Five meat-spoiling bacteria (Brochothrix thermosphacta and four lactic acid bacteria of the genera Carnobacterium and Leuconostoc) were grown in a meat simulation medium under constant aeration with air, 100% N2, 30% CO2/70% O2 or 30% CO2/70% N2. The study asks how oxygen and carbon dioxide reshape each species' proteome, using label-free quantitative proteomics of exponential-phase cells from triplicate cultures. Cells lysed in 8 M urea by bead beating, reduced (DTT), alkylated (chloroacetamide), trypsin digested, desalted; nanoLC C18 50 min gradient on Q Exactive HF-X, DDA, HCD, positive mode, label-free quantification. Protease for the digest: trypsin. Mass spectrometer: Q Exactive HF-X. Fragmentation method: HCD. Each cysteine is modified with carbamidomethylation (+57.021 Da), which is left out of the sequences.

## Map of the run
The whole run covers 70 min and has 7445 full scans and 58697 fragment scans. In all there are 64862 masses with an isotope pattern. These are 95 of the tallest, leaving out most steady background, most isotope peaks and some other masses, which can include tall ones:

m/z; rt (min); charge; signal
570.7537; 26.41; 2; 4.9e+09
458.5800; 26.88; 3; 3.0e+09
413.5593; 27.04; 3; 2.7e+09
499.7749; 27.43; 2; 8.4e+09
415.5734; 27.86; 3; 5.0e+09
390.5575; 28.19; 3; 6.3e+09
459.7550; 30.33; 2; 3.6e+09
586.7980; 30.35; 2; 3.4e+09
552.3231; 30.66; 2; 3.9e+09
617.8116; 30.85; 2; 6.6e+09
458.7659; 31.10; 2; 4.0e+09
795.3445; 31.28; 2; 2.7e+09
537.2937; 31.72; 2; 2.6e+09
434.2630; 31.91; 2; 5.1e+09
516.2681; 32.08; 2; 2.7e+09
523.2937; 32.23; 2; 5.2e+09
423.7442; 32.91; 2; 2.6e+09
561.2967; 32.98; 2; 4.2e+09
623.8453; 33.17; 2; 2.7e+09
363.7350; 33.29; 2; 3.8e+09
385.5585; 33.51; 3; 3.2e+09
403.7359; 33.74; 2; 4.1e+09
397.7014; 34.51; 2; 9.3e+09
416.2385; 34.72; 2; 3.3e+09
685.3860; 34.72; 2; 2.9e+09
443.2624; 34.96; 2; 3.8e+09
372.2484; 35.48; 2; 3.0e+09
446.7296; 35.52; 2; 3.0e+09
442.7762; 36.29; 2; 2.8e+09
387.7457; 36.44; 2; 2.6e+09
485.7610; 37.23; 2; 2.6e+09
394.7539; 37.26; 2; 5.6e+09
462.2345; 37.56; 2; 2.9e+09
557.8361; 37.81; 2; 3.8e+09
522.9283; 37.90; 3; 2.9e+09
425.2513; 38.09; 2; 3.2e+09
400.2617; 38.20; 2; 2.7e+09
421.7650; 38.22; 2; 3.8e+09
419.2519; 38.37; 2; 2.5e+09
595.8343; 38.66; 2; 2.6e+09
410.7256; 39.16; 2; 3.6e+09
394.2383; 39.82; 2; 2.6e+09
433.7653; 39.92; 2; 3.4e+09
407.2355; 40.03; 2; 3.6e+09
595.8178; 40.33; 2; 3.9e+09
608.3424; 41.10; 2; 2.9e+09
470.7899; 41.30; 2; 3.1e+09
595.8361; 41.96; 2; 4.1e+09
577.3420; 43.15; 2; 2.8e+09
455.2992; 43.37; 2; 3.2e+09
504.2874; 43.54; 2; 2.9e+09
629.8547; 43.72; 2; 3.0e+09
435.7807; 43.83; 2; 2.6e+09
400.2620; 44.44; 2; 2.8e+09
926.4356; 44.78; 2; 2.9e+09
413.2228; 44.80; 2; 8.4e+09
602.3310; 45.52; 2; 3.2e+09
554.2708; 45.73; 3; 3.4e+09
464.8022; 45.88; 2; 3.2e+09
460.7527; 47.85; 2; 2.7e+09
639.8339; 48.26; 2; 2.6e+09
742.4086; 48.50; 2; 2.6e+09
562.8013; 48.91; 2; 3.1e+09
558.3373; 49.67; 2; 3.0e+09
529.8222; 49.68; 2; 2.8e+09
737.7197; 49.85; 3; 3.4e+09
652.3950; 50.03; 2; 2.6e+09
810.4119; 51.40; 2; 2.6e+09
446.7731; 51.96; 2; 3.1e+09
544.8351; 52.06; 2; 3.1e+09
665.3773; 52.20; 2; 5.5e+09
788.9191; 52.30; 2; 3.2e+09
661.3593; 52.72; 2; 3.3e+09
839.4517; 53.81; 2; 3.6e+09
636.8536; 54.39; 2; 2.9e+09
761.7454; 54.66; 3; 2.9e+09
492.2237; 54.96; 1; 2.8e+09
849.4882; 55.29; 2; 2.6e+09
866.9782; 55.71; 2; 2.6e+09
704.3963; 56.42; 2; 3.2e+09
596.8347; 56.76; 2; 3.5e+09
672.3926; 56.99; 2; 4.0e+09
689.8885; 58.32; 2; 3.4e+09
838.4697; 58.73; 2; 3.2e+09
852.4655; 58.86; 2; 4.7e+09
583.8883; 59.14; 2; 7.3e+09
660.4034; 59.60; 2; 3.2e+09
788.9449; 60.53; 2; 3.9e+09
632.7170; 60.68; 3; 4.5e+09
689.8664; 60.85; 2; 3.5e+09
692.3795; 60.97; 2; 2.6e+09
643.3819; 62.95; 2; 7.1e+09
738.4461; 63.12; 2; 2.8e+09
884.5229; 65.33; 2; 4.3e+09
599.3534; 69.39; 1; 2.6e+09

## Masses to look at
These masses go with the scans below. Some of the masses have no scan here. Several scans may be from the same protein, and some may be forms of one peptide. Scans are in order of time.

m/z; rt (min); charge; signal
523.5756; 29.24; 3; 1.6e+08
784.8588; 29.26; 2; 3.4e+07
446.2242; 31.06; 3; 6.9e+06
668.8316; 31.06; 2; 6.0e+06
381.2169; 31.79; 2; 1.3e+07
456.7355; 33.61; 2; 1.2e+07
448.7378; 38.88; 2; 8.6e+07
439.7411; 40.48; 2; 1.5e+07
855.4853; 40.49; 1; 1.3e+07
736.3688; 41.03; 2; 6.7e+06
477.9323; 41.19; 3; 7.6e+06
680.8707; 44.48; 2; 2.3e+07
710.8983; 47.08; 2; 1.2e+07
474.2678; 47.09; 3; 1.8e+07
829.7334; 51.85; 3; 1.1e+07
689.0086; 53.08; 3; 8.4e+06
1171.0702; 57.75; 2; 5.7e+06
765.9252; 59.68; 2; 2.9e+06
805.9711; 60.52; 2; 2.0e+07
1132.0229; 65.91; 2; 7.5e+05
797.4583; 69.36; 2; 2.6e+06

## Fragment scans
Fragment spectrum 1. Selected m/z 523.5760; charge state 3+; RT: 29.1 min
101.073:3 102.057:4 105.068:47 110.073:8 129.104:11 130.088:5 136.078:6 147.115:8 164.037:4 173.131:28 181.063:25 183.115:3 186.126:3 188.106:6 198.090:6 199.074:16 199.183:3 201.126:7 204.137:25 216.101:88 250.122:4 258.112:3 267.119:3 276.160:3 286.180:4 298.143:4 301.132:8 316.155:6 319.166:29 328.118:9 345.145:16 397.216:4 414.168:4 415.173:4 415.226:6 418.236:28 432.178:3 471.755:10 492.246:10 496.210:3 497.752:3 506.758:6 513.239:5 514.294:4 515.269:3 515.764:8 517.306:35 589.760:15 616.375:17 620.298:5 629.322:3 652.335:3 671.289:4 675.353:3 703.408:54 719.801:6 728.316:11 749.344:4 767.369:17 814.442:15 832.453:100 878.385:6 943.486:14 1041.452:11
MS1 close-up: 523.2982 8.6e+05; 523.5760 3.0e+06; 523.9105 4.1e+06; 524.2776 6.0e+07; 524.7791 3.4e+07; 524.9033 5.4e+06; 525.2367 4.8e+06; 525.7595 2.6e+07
Peak labels: 589.76 [y9++]; 1041.45 [y8]; 129.10 [y1-H2O]; 728.32 [y11++]; 110.07 [imm. H]; 147.12 [y1]; 136.08 [imm. Y]; 878.39 [y7]; 719.80 [y11-NH3++]; 130.09 [y1-NH3]; 620.30 [y5]; 671.29 [y10++]; 749.34 [y6]; 102.06 [imm. E]; 276.16 [y2]; 101.07 [imm. Q]
Possible peptides:
- INYHYEESEQEK	90%
Protein: Uncharacterized protein (CNY62_04005, A0A1D2LZ16)
Likely also present: SQESVVVDGK, 2+, precursor 524.28. Ions: 204.14 [y2]; 216.10 [b2]; 319.17 [y3]; 345.15 [b3]; 418.24 [y4]; 432.18 [b4]; 517.31 [y5]; 616.38 [y6]; 703.41 [y7]; 832.45 [y8]

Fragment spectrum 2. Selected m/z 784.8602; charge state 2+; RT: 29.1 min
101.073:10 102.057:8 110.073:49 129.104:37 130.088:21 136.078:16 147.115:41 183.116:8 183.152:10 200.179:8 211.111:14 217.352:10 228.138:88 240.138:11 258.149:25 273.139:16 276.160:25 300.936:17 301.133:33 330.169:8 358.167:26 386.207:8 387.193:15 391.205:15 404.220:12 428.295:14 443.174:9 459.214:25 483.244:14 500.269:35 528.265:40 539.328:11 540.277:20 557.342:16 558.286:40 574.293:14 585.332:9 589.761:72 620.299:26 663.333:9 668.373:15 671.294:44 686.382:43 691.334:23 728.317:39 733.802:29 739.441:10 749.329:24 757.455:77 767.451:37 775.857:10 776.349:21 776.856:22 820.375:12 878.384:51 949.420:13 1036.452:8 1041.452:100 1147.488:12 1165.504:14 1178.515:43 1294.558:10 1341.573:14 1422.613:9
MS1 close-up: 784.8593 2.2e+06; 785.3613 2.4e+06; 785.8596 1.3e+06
Same neutral mass as scan 1, at another charge and at about the same time. Recurring here: scan 1's y1, y2, y5, y7, y8, y9++, y10++ and y11++.
Peak labels: 1041.45 [y8]; 228.14 [b2]; 589.76 [y9++]; 878.38 [y7]; 110.07 [imm. H]; 671.29 [y10++]; 1178.52 [y9]; 147.12 [y1]; 528.27 [b4]; 728.32 [y11++]; 129.10 [y1-H2O]; 500.27 [a4]; 301.13 [int YH]; 620.30 [y5]; 258.15 [y2-H2O]; 276.16 [y2]; 691.33 [b5]; 776.86 [parent-NH3++ 13C]; 130.09 [y1-NH3]; 776.35 [parent-NH3++]; 136.08 [imm. Y]; 273.14 [int YH-CO]; 391.21 [b3]; 387.19 [y3-NH3]; 1341.57 [y10]; 211.11 [b2-NH3]; 1165.50 [b9]; 949.42 [b7]; 820.38 [b6]; 1147.49 [b9-H2O]; 404.22 [y3]; 101.07 [imm. Q]; 775.86 [parent-H2O++]; 663.33 [a5]; 1422.61 [b11]; 102.06 [imm. E]; 1036.45 [b8]; 386.21 [y3-H2O]
Possible peptides:
- INYHYEESEQEK	99%
Protein: Uncharacterized protein (CNY62_04005, A0A1D2LZ16)

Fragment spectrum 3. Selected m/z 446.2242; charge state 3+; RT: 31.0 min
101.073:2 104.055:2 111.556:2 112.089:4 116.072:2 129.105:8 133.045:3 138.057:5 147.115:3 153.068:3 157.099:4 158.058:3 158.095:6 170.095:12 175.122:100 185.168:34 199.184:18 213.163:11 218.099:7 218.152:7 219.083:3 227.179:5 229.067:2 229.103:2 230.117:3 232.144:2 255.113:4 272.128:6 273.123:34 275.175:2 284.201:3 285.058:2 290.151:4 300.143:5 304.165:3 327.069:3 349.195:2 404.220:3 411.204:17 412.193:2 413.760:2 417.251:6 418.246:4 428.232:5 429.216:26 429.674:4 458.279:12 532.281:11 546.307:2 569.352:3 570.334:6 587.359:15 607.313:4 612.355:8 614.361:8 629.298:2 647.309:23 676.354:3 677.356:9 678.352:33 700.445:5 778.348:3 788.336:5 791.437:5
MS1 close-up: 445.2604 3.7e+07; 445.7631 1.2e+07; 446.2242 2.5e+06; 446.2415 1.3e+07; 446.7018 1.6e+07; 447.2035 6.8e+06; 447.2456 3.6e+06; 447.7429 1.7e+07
Peak labels: 175.12 [y1]; 158.10 [y1-NH3]; 418.25 [y4]; 104.06 [imm. M]; 232.14 [y2]; 546.31 [y5]
Possible peptides:
- KMEELCQSVGR	85%
Protein: Putative hydrolase, walJ (BTBSAS_50035, A0A2X0RMB4)

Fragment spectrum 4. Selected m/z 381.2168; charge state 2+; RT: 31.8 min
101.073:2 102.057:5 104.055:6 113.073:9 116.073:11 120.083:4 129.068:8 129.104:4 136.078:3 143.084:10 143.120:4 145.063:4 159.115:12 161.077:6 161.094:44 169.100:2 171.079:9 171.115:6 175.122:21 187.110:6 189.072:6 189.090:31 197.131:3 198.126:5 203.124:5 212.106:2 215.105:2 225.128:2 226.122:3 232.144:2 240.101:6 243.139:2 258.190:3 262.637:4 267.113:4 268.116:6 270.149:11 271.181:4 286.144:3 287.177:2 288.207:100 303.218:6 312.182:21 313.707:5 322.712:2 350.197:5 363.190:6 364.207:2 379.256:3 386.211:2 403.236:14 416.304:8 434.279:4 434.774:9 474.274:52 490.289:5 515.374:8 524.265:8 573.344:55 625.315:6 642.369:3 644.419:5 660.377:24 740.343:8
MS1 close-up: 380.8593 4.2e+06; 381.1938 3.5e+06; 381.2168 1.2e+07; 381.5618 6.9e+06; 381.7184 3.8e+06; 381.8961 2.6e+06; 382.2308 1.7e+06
Peak labels: 288.21 [y2]; 573.34 [y5]; 474.27 [y4]; 161.09 [a2]; 189.09 [b2]; 660.38 [y6]; 175.12 [y1]; 403.24 [y3]; 159.12 [int SV-CO]; 270.15 [b3-H2O]; 171.08 [b2-H2O]; 187.11 [int SV]; 171.12 [int VA]; 143.12 [int VA-CO]; 271.18 [y2-NH3]; 642.37 [y6-H2O]; 286.14 [int VAD]; 287.18 [y5++]; 386.21 [y3-NH3]; 169.10 [int SV-H2O]
Possible peptides:
- TSVADLR	99%
Protein: Putative hydrolase, walJ (BTBSAS_50035, A0A2X0RMB4)

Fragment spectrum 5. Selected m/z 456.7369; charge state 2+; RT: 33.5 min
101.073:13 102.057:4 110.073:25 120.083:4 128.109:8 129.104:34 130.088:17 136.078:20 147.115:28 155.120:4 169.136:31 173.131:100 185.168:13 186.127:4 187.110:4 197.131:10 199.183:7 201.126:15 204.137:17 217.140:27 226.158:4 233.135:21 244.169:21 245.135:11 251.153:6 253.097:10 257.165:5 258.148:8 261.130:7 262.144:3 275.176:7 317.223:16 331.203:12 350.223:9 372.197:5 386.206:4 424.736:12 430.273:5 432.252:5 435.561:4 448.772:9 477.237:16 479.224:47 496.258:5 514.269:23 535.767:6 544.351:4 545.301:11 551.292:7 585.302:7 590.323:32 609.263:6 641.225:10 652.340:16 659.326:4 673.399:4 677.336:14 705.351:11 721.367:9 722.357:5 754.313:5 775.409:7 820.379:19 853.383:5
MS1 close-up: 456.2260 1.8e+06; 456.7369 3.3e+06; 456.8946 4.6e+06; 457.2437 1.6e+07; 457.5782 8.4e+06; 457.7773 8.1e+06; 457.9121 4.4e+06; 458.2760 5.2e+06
Peak labels: 129.10 [y1-H2O]; 147.12 [y1]; 233.14 [a2]; 130.09 [y1-NH3]; 652.34 [y5]; 101.07 [imm. Q]; 424.74 [parent-CH4SO++]; 197.13 [b2-CH4SO]; 258.15 [y2-NH3]; 261.13 [b2]; 275.18 [y2]; 551.29 [y4]; 257.17 [y2-H2O]; 120.08 [imm. F]; 386.21 [y3-H2O]; 102.06 [imm. E]
Possible peptides:
- M[+15.9949]LTFEQK	90%
Protein: Uncharacterized protein (CNY62_04005, A0A1D2LZ16)

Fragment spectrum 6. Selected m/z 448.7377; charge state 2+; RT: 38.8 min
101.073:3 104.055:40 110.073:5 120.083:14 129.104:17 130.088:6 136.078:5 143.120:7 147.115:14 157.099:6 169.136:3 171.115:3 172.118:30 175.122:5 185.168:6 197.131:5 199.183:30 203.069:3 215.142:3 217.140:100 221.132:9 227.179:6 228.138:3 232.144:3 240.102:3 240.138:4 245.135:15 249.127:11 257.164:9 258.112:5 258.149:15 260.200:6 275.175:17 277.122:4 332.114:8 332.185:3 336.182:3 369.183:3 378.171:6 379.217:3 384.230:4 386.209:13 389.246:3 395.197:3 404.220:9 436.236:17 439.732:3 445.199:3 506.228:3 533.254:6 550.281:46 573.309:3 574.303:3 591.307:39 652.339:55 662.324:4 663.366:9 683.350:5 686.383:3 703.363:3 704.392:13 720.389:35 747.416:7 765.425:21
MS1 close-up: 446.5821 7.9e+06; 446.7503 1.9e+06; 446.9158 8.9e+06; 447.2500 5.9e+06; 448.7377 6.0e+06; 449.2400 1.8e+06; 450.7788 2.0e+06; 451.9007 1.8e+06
Compared with scan 5, the neutral mass is about 16.00 Da lighter. The peaks in common include that scan's y1, y2 and y5. Moved by the same mass: scan 5's b2 to 245.14.
Peak labels: 217.14 [a2]; 652.34 [y5]; 104.06 [imm. M]; 765.43 [y6]; 129.10 [y1-H2O]; 275.18 [y2]; 245.14 [b2]; 258.15 [y2-NH3]; 120.08 [imm. F]; 147.12 [y1]; 386.21 [y3-H2O]; 249.13 [int TF]; 257.16 [y2-H2O]; 404.22 [y3]; 221.13 [int TF-CO]; 747.42 [y6-H2O]; 378.17 [int TFE]; 130.09 [y1-NH3]; 197.13 [int LT-H2O]; 258.11 [int EQ]; 277.12 [int FE]; 215.14 [int LT]; 101.07 [imm. Q]; 439.73 [parent-H2O++]; 240.10 [int EQ-H2O]; 506.23 [int TFEQ]
Possible peptides:
- MLTFEQK	98%
Protein: Uncharacterized protein (CNY62_04005, A0A1D2LZ16)

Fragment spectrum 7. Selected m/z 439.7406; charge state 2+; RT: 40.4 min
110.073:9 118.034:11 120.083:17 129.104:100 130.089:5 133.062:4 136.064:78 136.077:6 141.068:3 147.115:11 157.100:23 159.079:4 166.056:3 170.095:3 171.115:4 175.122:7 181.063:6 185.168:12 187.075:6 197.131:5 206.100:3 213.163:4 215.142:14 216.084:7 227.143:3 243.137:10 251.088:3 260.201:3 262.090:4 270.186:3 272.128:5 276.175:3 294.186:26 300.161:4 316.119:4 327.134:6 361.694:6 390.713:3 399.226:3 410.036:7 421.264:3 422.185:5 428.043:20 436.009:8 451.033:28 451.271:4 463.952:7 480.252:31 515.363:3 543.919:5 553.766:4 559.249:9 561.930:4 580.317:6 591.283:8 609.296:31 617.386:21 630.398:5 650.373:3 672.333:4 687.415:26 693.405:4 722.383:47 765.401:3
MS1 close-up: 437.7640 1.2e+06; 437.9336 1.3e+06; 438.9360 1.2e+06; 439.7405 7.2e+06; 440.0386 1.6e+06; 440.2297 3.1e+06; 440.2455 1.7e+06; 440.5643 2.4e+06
Peak labels: 129.10 [a2]; 722.38 [y6]; 609.30 [y5]; 480.25 [y4]; 294.19 [y2]; 157.10 [b2]; 120.08 [imm. F]; 215.14 [int LE-CO]; 185.17 [int VL-CO]; 147.12 [y1]; 243.14 [int LE]; 591.28 [y5-H2O]; 361.69 [y6++]; 187.08 [int EG]; 130.09 [y1-NH3]; 159.08 [int EG-CO]; 316.12 [int EGE]; 213.16 [int VL]; 300.16 [int LEG]; 270.19 [b3]; 399.23 [b4]; 276.18 [y2-H2O]
Possible peptides:
- GVLEGEFK	99%
Protein: Bifunctional ligase/repressor BirA (birA, A0A1D2KUW8)

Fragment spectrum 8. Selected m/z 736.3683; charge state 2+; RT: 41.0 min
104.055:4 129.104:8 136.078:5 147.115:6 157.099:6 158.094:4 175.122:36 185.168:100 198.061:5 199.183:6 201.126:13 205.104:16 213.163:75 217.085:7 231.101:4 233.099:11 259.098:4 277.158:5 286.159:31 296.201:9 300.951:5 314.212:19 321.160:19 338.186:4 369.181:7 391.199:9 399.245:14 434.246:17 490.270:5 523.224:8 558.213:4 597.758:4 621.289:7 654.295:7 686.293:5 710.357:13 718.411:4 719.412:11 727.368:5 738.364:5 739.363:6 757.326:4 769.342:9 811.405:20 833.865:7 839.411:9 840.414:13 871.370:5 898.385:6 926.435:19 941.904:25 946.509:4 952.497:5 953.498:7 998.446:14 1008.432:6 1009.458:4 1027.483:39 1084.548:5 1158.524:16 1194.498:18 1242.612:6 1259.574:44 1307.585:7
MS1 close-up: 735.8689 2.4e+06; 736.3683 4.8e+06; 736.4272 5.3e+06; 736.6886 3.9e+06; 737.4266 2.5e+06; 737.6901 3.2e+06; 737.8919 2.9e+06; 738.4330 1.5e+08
Peak labels: 185.17 [a2]; 213.16 [b2]; 1259.57 [y11]; 1027.48 [y9]; 175.12 [y1]; 811.41 [y7]; 314.21 [b3]; 926.44 [y8]; 205.10 [int TM-CO]; 1158.52 [y10]; 201.13 [int VT]; 710.36 [y6]; 233.10 [int TM]; 296.20 [b3-H2O]; 391.20 [y3]; 217.09 [int TD]; 621.29 [y11-H2O++]; 490.27 [y4]; 727.37 [parent-H2O++]; 136.08 [imm. Y]; 104.06 [imm. M]; 158.09 [y1-NH3]
Possible peptides:
- IVTMTDTGYVSER	99%
Protein: Putative hydrolase, walJ (BTBSAS_50035, A0A2X0RMB4)
Likely also present: VLISEETEIGEHNAYSCEK, 3+, precursor 736.69. Ions: 147.12 [y1]; 523.22 [y4]; 686.29 [y5]; 757.33 [y6]; 871.37 [y7]; 1008.43 [y8]; 1194.50 [y10]; 1307.59 [y11]

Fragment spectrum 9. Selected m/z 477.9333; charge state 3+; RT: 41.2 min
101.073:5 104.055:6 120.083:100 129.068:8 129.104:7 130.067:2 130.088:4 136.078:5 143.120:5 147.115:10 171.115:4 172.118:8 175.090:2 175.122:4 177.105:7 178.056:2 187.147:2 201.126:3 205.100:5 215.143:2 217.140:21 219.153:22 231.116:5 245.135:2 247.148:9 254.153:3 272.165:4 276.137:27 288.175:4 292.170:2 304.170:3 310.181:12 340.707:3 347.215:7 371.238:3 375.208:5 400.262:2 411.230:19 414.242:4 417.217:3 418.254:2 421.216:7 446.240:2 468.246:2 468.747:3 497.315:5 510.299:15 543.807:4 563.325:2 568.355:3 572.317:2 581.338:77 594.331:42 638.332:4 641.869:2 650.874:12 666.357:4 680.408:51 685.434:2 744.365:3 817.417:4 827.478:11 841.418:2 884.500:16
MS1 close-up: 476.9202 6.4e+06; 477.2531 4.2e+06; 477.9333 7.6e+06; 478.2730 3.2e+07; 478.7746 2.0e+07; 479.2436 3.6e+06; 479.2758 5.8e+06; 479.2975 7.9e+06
Peak labels: 594.33 [y10++]; 217.14 [a2]; 650.87 [y11++]; 104.06 [imm. M]; 175.12 [y1]; 543.81 [y9++]; 817.42 [y7]; 245.14 [b2]; 641.87 [y11-H2O++]
Possible peptides:
- MITIRPESISER	90%
Protein: Flavin reductase family protein (CNY62_05595, A0A1D2LNI1)
Likely also present: AGFVAVTYK, 2+, precursor 478.27. Ions: 129.07 [b2]; 147.12 [y1]; 276.14 [b3]; 310.18 [y2]; 375.21 [b4]; 411.23 [y3]; 510.30 [y4]; 581.34 [y5]; 680.41 [y6]; 827.48 [y7]; 884.50 [y8]

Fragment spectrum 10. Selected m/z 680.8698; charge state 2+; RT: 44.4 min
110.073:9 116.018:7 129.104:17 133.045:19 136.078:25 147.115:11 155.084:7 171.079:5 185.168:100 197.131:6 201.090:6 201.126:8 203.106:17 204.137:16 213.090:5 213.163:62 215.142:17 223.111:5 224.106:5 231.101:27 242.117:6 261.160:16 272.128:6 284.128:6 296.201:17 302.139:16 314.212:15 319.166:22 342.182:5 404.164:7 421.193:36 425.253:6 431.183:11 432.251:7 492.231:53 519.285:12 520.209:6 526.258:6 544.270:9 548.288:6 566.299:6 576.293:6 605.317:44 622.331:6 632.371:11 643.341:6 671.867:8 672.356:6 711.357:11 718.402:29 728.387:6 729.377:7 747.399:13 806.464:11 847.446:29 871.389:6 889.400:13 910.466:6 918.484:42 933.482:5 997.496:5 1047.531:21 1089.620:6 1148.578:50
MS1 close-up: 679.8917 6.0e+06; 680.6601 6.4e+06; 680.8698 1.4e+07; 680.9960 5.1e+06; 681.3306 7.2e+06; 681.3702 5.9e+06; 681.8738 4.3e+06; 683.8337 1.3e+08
Peak labels: 185.17 [a2]; 213.16 [b2]; 492.23 [y4]; 1148.58 [y10]; 605.32 [y5]; 918.48 [y8]; 421.19 [y3]; 718.40 [y6]; 847.45 [y7]; 231.10 [int TE]; 1047.53 [y9]; 133.05 [imm. C(cam)]; 203.11 [int TE-CO]; 296.20 [b3-H2O]; 129.10 [y1-H2O]; 215.14 [int LT]; 302.14 [int TEA]; 261.16 [y2]; 314.21 [b3]; 147.12 [y1]; 431.18 [int TEAE]; 671.87 [parent-H2O++]; 404.16 [y3-NH3]; 622.33 [y11-H2O++]; 197.13 [int LT-H2O]; 643.34 [b6]; 672.36 [parent-NH3++]; 201.09 [int EA]; 284.13 [int TEA-H2O]; 213.09 [int TE-H2O]
Possible peptides:
- VLTEAEILACNK	99%
Protein: Holo-[acyl-carrier-protein] synthase (acpS, A0A1D2KMV0)

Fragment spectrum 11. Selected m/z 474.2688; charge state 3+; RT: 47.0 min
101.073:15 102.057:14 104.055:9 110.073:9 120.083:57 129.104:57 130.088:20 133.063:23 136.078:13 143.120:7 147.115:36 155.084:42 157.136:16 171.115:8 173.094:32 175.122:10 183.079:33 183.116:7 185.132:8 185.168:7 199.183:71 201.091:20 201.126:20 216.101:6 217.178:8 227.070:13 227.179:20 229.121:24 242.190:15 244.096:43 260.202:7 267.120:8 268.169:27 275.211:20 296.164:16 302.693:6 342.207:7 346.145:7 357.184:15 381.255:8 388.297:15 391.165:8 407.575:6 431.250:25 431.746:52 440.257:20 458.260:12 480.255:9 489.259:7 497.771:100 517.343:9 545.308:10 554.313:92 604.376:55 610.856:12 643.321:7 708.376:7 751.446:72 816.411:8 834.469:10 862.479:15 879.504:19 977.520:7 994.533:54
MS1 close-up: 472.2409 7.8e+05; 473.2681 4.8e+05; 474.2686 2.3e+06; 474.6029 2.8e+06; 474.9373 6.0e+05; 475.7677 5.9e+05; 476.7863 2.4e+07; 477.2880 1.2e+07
Peak labels: 497.77 [y8++]; 554.31 [y9++]; 751.45 [y6]; 199.18 [int II-CO]; 129.10 [y1-H2O]; 120.08 [imm. F]; 604.38 [y5]; 994.53 [y8]; 431.75 [y7-NH3++]; 244.10 [int DQ]; 147.12 [y1]; 183.08 [b2-H2O]; 173.09 [a2]; 431.25 [y7-H2O++]; 229.12 [int ID]; 201.13 [int ID-CO]; 440.26 [y7++]; 227.18 [int II]; 201.09 [b2]; 275.21 [y2]; 130.09 [y1-NH3]; 879.50 [y7]; 296.16 [b3-H2O]; 157.14 [int AI-CO]; 388.30 [y3]; 242.19 [int LK]; 862.48 [y7-NH3]; 357.18 [int IDQ]; 101.07 [imm. Q]; 102.06 [a1]; 610.86 [y10++]; 545.31 [y9-H2O++]; 517.34 [y4]; 185.13 [int AI]; 391.17 [int DQF]; 342.21 [int IID]; 489.26 [y8-NH3++]; 216.10 [int DQ-CO]; 302.69 [y5++]; 407.58 [y10+++]
Possible peptides:
- EAIIDQFSELKK	99%
Protein: Uncharacterized protein (CNY62_04005, A0A1D2LZ16)

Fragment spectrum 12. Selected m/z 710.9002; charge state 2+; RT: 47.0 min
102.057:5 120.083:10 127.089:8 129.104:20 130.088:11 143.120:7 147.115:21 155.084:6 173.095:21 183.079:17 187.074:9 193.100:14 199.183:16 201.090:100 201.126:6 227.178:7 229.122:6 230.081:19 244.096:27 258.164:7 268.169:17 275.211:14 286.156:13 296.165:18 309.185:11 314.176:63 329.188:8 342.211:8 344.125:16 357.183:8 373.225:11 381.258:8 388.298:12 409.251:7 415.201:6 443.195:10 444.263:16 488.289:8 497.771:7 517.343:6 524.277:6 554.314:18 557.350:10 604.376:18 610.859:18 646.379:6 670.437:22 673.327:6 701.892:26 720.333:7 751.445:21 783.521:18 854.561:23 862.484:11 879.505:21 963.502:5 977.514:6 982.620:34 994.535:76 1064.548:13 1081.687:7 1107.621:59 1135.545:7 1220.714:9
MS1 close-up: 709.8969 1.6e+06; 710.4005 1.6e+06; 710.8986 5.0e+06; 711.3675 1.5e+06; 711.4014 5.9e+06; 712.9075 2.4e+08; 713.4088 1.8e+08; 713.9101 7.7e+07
The same neutral mass as scan 11, at another charge and at about the same time. Shared peaks include that scan's y4, y5, y6, y7, y8, y8++, y9++ and y10++.
Peak labels: 201.09 [b2]; 994.54 [y8]; 314.18 [b3]; 1107.62 [y9]; 244.10 [int DQ]; 701.89 [parent-H2O++]; 173.10 [a2]; 751.45 [y6]; 879.51 [y7]; 147.12 [y1]; 129.10 [y1-H2O]; 554.31 [y9++]; 604.38 [y5]; 610.86 [y10++]; 296.17 [b3-H2O]; 183.08 [b2-H2O]; 199.18 [int II-CO]; 275.21 [y2]; 388.30 [y3]; 862.48 [y7-NH3]; 130.09 [y1-NH3]; 120.08 [imm. F]; 1220.71 [y10]; 357.18 [int IDQ]; 227.18 [int II]; 409.25 [b4-H2O]; 497.77 [y8++]; 229.12 [int ID]; 977.51 [y8-NH3]; 201.13 [int ID-CO]; 517.34 [y4]; 646.38 [y11++]; 524.28 [b5-H2O]; 102.06 [a1]
Possible peptides:
- EAIIDQFSELKK	99%
Protein: Uncharacterized protein (CNY62_04005, A0A1D2LZ16)

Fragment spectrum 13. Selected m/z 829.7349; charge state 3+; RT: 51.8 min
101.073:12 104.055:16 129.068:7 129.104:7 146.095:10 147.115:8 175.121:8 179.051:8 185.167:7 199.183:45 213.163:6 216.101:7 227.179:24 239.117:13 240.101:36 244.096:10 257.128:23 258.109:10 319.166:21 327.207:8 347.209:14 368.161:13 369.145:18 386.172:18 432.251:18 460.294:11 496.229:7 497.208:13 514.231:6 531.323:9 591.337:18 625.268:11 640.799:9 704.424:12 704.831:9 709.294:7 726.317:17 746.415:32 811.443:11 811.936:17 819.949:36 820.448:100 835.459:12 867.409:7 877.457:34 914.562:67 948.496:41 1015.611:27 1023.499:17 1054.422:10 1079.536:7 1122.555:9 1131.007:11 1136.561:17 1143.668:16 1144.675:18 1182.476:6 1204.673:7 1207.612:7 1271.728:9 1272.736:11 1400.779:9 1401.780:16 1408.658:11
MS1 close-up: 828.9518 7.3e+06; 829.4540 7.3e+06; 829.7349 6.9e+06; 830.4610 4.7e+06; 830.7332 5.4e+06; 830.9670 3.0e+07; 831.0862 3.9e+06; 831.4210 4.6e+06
Peak labels: 199.18 [a2]; 948.50 [y9]; 877.46 [y8]; 746.42 [y7]; 227.18 [b2]; 319.17 [y3]; 432.25 [y4]; 1136.56 [y11]; 104.06 [imm. M]; 101.07 [imm. Q]; 1408.66 [b14]; 1131.01 [y22++]; 244.10 [int DAG]; 704.83 [b14++]; 531.32 [y5]; 640.80 [b12++]; 147.12 [y1]; 1079.54 [y10]; 129.10 [y1-H2O]
Possible peptides:
- ILGDEGHLSNEDAGMAMSQVLGDK	99%
Protein: Putative hydrolase, walJ (BTBSAS_50035, A0A2X0RMB4)
Likely also present: QQEQQTPIIMLTAR, 2+, precursor 828.96. Ions: 175.12 [y1]; 257.13 [b2]; 347.21 [y3]; 386.17 [b3]; 460.29 [y4]; 514.23 [b4]; 591.34 [y5]; 704.42 [y6]; 914.56 [y8]; 1015.61 [y9]; 1143.67 [y10]; 1271.73 [y11]; 1400.78 [y12]

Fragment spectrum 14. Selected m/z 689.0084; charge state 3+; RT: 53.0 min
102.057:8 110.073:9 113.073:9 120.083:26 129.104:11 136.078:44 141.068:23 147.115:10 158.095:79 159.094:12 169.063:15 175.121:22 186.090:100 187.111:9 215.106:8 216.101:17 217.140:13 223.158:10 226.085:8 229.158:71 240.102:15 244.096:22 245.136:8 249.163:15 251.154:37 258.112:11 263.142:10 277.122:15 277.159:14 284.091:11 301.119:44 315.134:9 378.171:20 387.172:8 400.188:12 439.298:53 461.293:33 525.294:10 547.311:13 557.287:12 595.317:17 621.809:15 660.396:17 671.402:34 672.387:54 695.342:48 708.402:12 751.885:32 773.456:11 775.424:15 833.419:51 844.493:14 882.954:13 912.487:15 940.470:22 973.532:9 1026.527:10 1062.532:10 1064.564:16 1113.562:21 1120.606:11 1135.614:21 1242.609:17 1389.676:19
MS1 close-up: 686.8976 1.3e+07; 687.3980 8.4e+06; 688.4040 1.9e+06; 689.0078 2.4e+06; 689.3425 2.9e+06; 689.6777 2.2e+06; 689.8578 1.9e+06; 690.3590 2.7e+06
Peak labels: 186.09 [b2]; 158.10 [a2]; 833.42 [y13++]; 695.34 [y11++]; 136.08 [imm. Y]; 301.12 [b3]; 751.89 [y12++]; 120.08 [imm. F]; 940.47 [y15++]; 175.12 [y1]; 1113.56 [y9]; 378.17 [int DVY]; 1389.68 [y11]; 1242.61 [y10]; 660.40 [y5]; 169.06 [b2-NH3]; 249.16 [int YL-CO]; 775.42 [y6]; 621.81 [y10++]; 912.49 [y7]; 277.12 [int FE]; 277.16 [int YL]; 882.95 [y14++]; 217.14 [int ML-CO]; 547.31 [y4]; 557.29 [y9++]; 400.19 [b4]; 284.09 [b3-NH3]; 1026.53 [y8]; 263.14 [int VY]; 110.07 [imm. H]; 187.11 [int DV-CO]; 245.14 [int ML]; 215.11 [int DV]; 102.06 [imm. E]
Possible peptides:
- NADVYLFESNHDIQMLR	99%
Protein: Putative hydrolase, walJ (BTBSAS_50035, A0A2X0RMB4)
Likely also present: EQFEAALAEIEK, 2+, precursor 689.36. Ions: 147.12 [y1]; 258.11 [b2]; 773.46 [y7]; 844.49 [y8]; 973.53 [y9]; 1120.61 [y10]

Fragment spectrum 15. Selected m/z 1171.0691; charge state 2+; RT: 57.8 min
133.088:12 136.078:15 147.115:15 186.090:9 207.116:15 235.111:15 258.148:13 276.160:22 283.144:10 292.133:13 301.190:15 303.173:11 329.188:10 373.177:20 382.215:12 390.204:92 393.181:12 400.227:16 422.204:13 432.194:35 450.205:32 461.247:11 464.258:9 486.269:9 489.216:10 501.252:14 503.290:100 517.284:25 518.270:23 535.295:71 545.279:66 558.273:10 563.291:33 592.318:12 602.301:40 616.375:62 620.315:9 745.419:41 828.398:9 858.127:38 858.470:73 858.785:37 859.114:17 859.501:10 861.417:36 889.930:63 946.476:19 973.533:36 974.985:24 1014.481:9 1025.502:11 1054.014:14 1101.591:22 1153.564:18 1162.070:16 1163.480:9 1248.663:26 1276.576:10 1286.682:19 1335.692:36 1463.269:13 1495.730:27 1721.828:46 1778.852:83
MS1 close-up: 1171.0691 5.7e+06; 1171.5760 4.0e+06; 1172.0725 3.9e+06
Peak labels: 503.29 [y4]; 390.20 [y3]; 1778.85 [y15]; 535.30 [a6]; 545.28 [b6-H2O]; 889.93 [y15++]; 616.38 [y5]; 1721.83 [y14]; 745.42 [y6]; 602.30 [b7-H2O]; 973.53 [y8]; 1335.69 [y11]; 861.42 [y14++]; 432.19 [b5-H2O]; 563.29 [b6]; 450.21 [b5]; 1495.73 [y12]; 1248.66 [y10]; 974.99 [y17++]; 1101.59 [y9]; 276.16 [y2]; 373.18 [y3-NH3]; 946.48 [y16++]; 1162.07 [parent-H2O++]; 235.11 [b2]; 147.12 [y1]; 207.12 [a2]; 136.08 [imm. Y]; 1054.01 [y19++]; 292.13 [b3]; 258.15 [y2-H2O]; 592.32 [a7]; 393.18 [b4]; 1025.50 [y18++]; 329.19 [int GTGI]; 828.40 [b9-H2O]; 620.32 [b7]
Possible peptides:
- AYGTGIGPECSFQDLEILNEK	99%
Protein: Holo-[acyl-carrier-protein] synthase (acpS, A0A1D2KMV0)

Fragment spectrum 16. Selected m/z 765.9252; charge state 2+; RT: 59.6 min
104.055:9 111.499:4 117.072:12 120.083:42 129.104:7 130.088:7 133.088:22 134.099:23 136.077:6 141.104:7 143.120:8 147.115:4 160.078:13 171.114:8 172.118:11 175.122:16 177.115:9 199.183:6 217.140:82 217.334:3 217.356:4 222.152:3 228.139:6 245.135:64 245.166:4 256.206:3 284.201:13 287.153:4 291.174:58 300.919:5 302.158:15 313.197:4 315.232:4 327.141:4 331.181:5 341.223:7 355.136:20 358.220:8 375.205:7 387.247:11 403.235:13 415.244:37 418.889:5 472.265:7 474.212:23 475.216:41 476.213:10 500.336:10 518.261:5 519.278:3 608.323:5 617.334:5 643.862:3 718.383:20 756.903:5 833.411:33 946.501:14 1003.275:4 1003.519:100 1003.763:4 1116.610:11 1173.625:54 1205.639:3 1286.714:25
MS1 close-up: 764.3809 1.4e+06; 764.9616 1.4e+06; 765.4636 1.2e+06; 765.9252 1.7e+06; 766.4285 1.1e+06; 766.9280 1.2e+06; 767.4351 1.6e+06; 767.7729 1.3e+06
Peak labels: 1003.52 [y9]; 217.14 [a2]; 245.14 [b2]; 1173.63 [y11]; 415.24 [b4]; 833.41 [y7]; 1286.71 [y12]; 718.38 [y6]; 175.12 [y1]; 946.50 [y8]; 403.24 [y3]; 284.20 [int IIG]; 1116.61 [y10]; 387.25 [a4]; 104.06 [imm. M]; 171.11 [int IG]; 143.12 [int IG-CO]; 358.22 [b3]; 341.22 [int IGIG]; 228.14 [int GIG]; 518.26 [y4]; 617.33 [y5]; 643.86 [y12++]
Possible peptides:
- MIIGIGIDTVDLDR	99%
Protein: Holo-[acyl-carrier-protein] synthase (acpS, A0A1D2KMV0)

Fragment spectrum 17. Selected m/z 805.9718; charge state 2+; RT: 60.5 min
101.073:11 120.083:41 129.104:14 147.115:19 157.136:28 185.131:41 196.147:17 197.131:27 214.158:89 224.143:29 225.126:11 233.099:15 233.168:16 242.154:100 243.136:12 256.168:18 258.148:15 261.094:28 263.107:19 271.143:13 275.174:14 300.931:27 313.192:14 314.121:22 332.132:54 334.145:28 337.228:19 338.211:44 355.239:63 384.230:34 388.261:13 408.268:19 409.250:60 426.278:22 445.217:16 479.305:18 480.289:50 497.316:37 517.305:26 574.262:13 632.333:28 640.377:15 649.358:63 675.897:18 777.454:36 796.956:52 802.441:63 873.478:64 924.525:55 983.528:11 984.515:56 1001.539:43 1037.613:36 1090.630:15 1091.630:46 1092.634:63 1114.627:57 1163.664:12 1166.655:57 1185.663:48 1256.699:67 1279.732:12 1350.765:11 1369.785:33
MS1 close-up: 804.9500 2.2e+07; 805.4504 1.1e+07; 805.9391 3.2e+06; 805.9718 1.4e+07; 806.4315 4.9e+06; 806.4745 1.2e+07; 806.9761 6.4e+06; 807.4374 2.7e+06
Peak labels: 242.15 [b2]; 214.16 [a2]; 1256.70 [y12]; 873.48 [y8]; 802.44 [y7]; 355.24 [b3]; 409.25 [b4-NH3]; 1114.63 [y10]; 984.52 [y9-NH3]; 480.29 [b5-NH3]; 1185.66 [y11]; 338.21 [b3-NH3]; 1001.54 [y9]; 185.13 [int IA]; 497.32 [b5]; 384.23 [int AAIQ]; 1369.79 [y13]; 224.14 [b2-H2O]; 157.14 [int IA-CO]; 632.33 [y5]; 517.31 [y4]; 426.28 [b4]; 337.23 [b3-H2O]; 408.27 [b4-H2O]; 147.12 [y1]; 256.17 [int IAA]; 479.31 [b5-H2O]; 258.15 [y2-NH3]; 275.17 [y2]; 313.19 [int AIQ]; 129.10 [y1-H2O]; 388.26 [y3]; 243.14 [int EL]; 983.53 [y9-H2O]; 101.07 [a1]; 225.13 [b2-NH3]
Possible peptides:
- QLIAAIQAGIDELQK	99%
Protein: Uncharacterized protein (CNY62_04005, A0A1D2LZ16)
Likely also present: EMAIELFKPFVMR, 2+, precursor 805.94. Ions: 261.09 [b2]; 332.13 [b3]; 445.22 [b4]; 574.26 [b5]; 649.36 [y5]; 777.45 [y6]; 924.53 [y7]; 1037.61 [y8]; 1166.66 [y9]; 1279.73 [y10]

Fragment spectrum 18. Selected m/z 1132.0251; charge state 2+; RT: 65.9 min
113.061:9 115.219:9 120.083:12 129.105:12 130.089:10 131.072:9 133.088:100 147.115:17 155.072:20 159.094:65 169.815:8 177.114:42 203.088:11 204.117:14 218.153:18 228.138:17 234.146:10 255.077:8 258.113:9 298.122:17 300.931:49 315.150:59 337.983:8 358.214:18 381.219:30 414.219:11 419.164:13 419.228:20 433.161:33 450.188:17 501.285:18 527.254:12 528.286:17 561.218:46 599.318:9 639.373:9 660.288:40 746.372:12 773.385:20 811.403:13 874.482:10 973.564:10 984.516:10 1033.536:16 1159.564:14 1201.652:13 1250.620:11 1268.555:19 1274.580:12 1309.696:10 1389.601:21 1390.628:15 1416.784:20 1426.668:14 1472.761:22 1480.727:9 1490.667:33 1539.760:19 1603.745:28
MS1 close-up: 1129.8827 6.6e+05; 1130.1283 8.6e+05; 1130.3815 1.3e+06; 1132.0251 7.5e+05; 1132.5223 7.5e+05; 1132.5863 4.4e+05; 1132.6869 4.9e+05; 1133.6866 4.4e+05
Peak labels: 159.09 [imm. W]; 561.22 [b4]; 660.29 [b5]; 433.16 [b3]; 1490.67 [y13]; 381.22 [y3]; 1603.75 [y14]; 1389.60 [y12]; 773.39 [b6]; 1539.76 [y14-CH4SO]; 218.15 [y2]; 528.29 [y4]; 147.12 [y1]; 1159.56 [y10]; 1426.67 [y13-CH4SO]; 811.40 [y7-CH4SO]; 120.08 [imm. F]; 129.11 [y1-H2O]; 1274.58 [y11]; 746.37 [y6]; 414.22 [int WQV]; 130.09 [y1-NH3]; 599.32 [y5]
Possible peptides:
- DMWQVLTDDGNIEM[+15.9949]AFYAK	99%
Protein: Uncharacterized protein (CNY62_04005, A0A1D2LZ16)

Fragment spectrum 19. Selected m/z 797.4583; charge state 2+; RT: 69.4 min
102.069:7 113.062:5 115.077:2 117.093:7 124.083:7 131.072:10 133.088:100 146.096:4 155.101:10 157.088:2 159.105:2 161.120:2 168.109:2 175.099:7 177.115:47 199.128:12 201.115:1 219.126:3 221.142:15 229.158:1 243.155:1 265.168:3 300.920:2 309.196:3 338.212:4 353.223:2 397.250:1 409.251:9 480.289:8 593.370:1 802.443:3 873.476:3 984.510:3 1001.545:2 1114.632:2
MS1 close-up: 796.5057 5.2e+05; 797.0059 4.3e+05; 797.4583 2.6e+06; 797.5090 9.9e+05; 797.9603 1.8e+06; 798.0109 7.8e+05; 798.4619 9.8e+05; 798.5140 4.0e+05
Compared with scan 17, this peptide measures about 17.03 Da lighter. The peaks in common include that scan's y7, y8, y9 and y10. Shifted by that mass: scan 17's b3 to 338.21, b4 to 409.25, b5 to 480.29.
Peak labels: 409.25 [b4]; 480.29 [b5]; 338.21 [b3]; 802.44 [y7]; 873.48 [y8]; 984.51 [y9-NH3]; 1114.63 [y10]; 1001.55 [y9]; 593.37 [b6]
Possible peptides:
- [-17.0265]-QLIAAIQAGIDELQK	90%
Protein: Uncharacterized protein (CNY62_04005, A0A1D2LZ16)

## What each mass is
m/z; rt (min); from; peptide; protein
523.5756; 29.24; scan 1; INYHYEESEQEK; Uncharacterized protein (A0A1D2LZ16)
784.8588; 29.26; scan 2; INYHYEESEQEK; Uncharacterized protein (A0A1D2LZ16)
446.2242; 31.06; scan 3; KMEELCQSVGR; Putative hydrolase, walJ (A0A2X0RMB4)
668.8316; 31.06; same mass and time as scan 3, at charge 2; KMEELCQSVGR; Putative hydrolase, walJ (A0A2X0RMB4)
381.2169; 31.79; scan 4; TSVADLR; Putative hydrolase, walJ (A0A2X0RMB4)
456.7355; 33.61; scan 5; M[+15.9949]LTFEQK; Uncharacterized protein (A0A1D2LZ16)
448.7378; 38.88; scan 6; MLTFEQK; Uncharacterized protein (A0A1D2LZ16)
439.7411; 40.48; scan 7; GVLEGEFK; birA
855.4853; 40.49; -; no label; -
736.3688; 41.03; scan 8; IVTMTDTGYVSER; Putative hydrolase, walJ (A0A2X0RMB4)
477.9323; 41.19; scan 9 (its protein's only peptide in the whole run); MITIRPESISER; Flavin reductase family protein (A0A1D2LNI1) (rests on one peptide)
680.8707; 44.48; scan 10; VLTEAEILACNK; acpS
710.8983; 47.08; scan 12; EAIIDQFSELKK; Uncharacterized protein (A0A1D2LZ16)
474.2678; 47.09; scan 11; EAIIDQFSELKK; Uncharacterized protein (A0A1D2LZ16)
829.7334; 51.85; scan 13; ILGDEGHLSNEDAGMAMSQVLGDK; Putative hydrolase, walJ (A0A2X0RMB4)
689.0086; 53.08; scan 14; NADVYLFESNHDIQMLR; Putative hydrolase, walJ (A0A2X0RMB4)
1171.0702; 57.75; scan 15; AYGTGIGPECSFQDLEILNEK; acpS
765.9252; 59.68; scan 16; MIIGIGIDTVDLDR; acpS
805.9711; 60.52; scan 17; QLIAAIQAGIDELQK; Uncharacterized protein (A0A1D2LZ16)
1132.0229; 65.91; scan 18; DMWQVLTDDGNIEM[+15.9949]AFYAK; Uncharacterized protein (A0A1D2LZ16)
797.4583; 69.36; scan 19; [-17.0265]-QLIAAIQAGIDELQK; Uncharacterized protein (A0A1D2LZ16)

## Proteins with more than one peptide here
- Scans 1, 2, 5, 6, 11, 12, 17, 18 and 19: 5 peptides of Uncharacterized protein (CNY62_04005, A0A1D2LZ16). These scans cover residues 1-19, 27-38, 78-92 and 121-139 of its 156 residues.
- Scans 3, 4, 8, 13 and 14: 5 peptides of Putative hydrolase, walJ (BTBSAS_50035, A0A2X0RMB4). These scans cover residues 14-20, 52-62, 156-168, 175-191 and 203-226 of its 284 residues.
- Scans 10, 15 and 16: 3 peptides of Holo-[acyl-carrier-protein] synthase (acpS, A0A1D2KMV0). These scans cover residues 1-14, 29-40 and 63-83 of its 117 residues.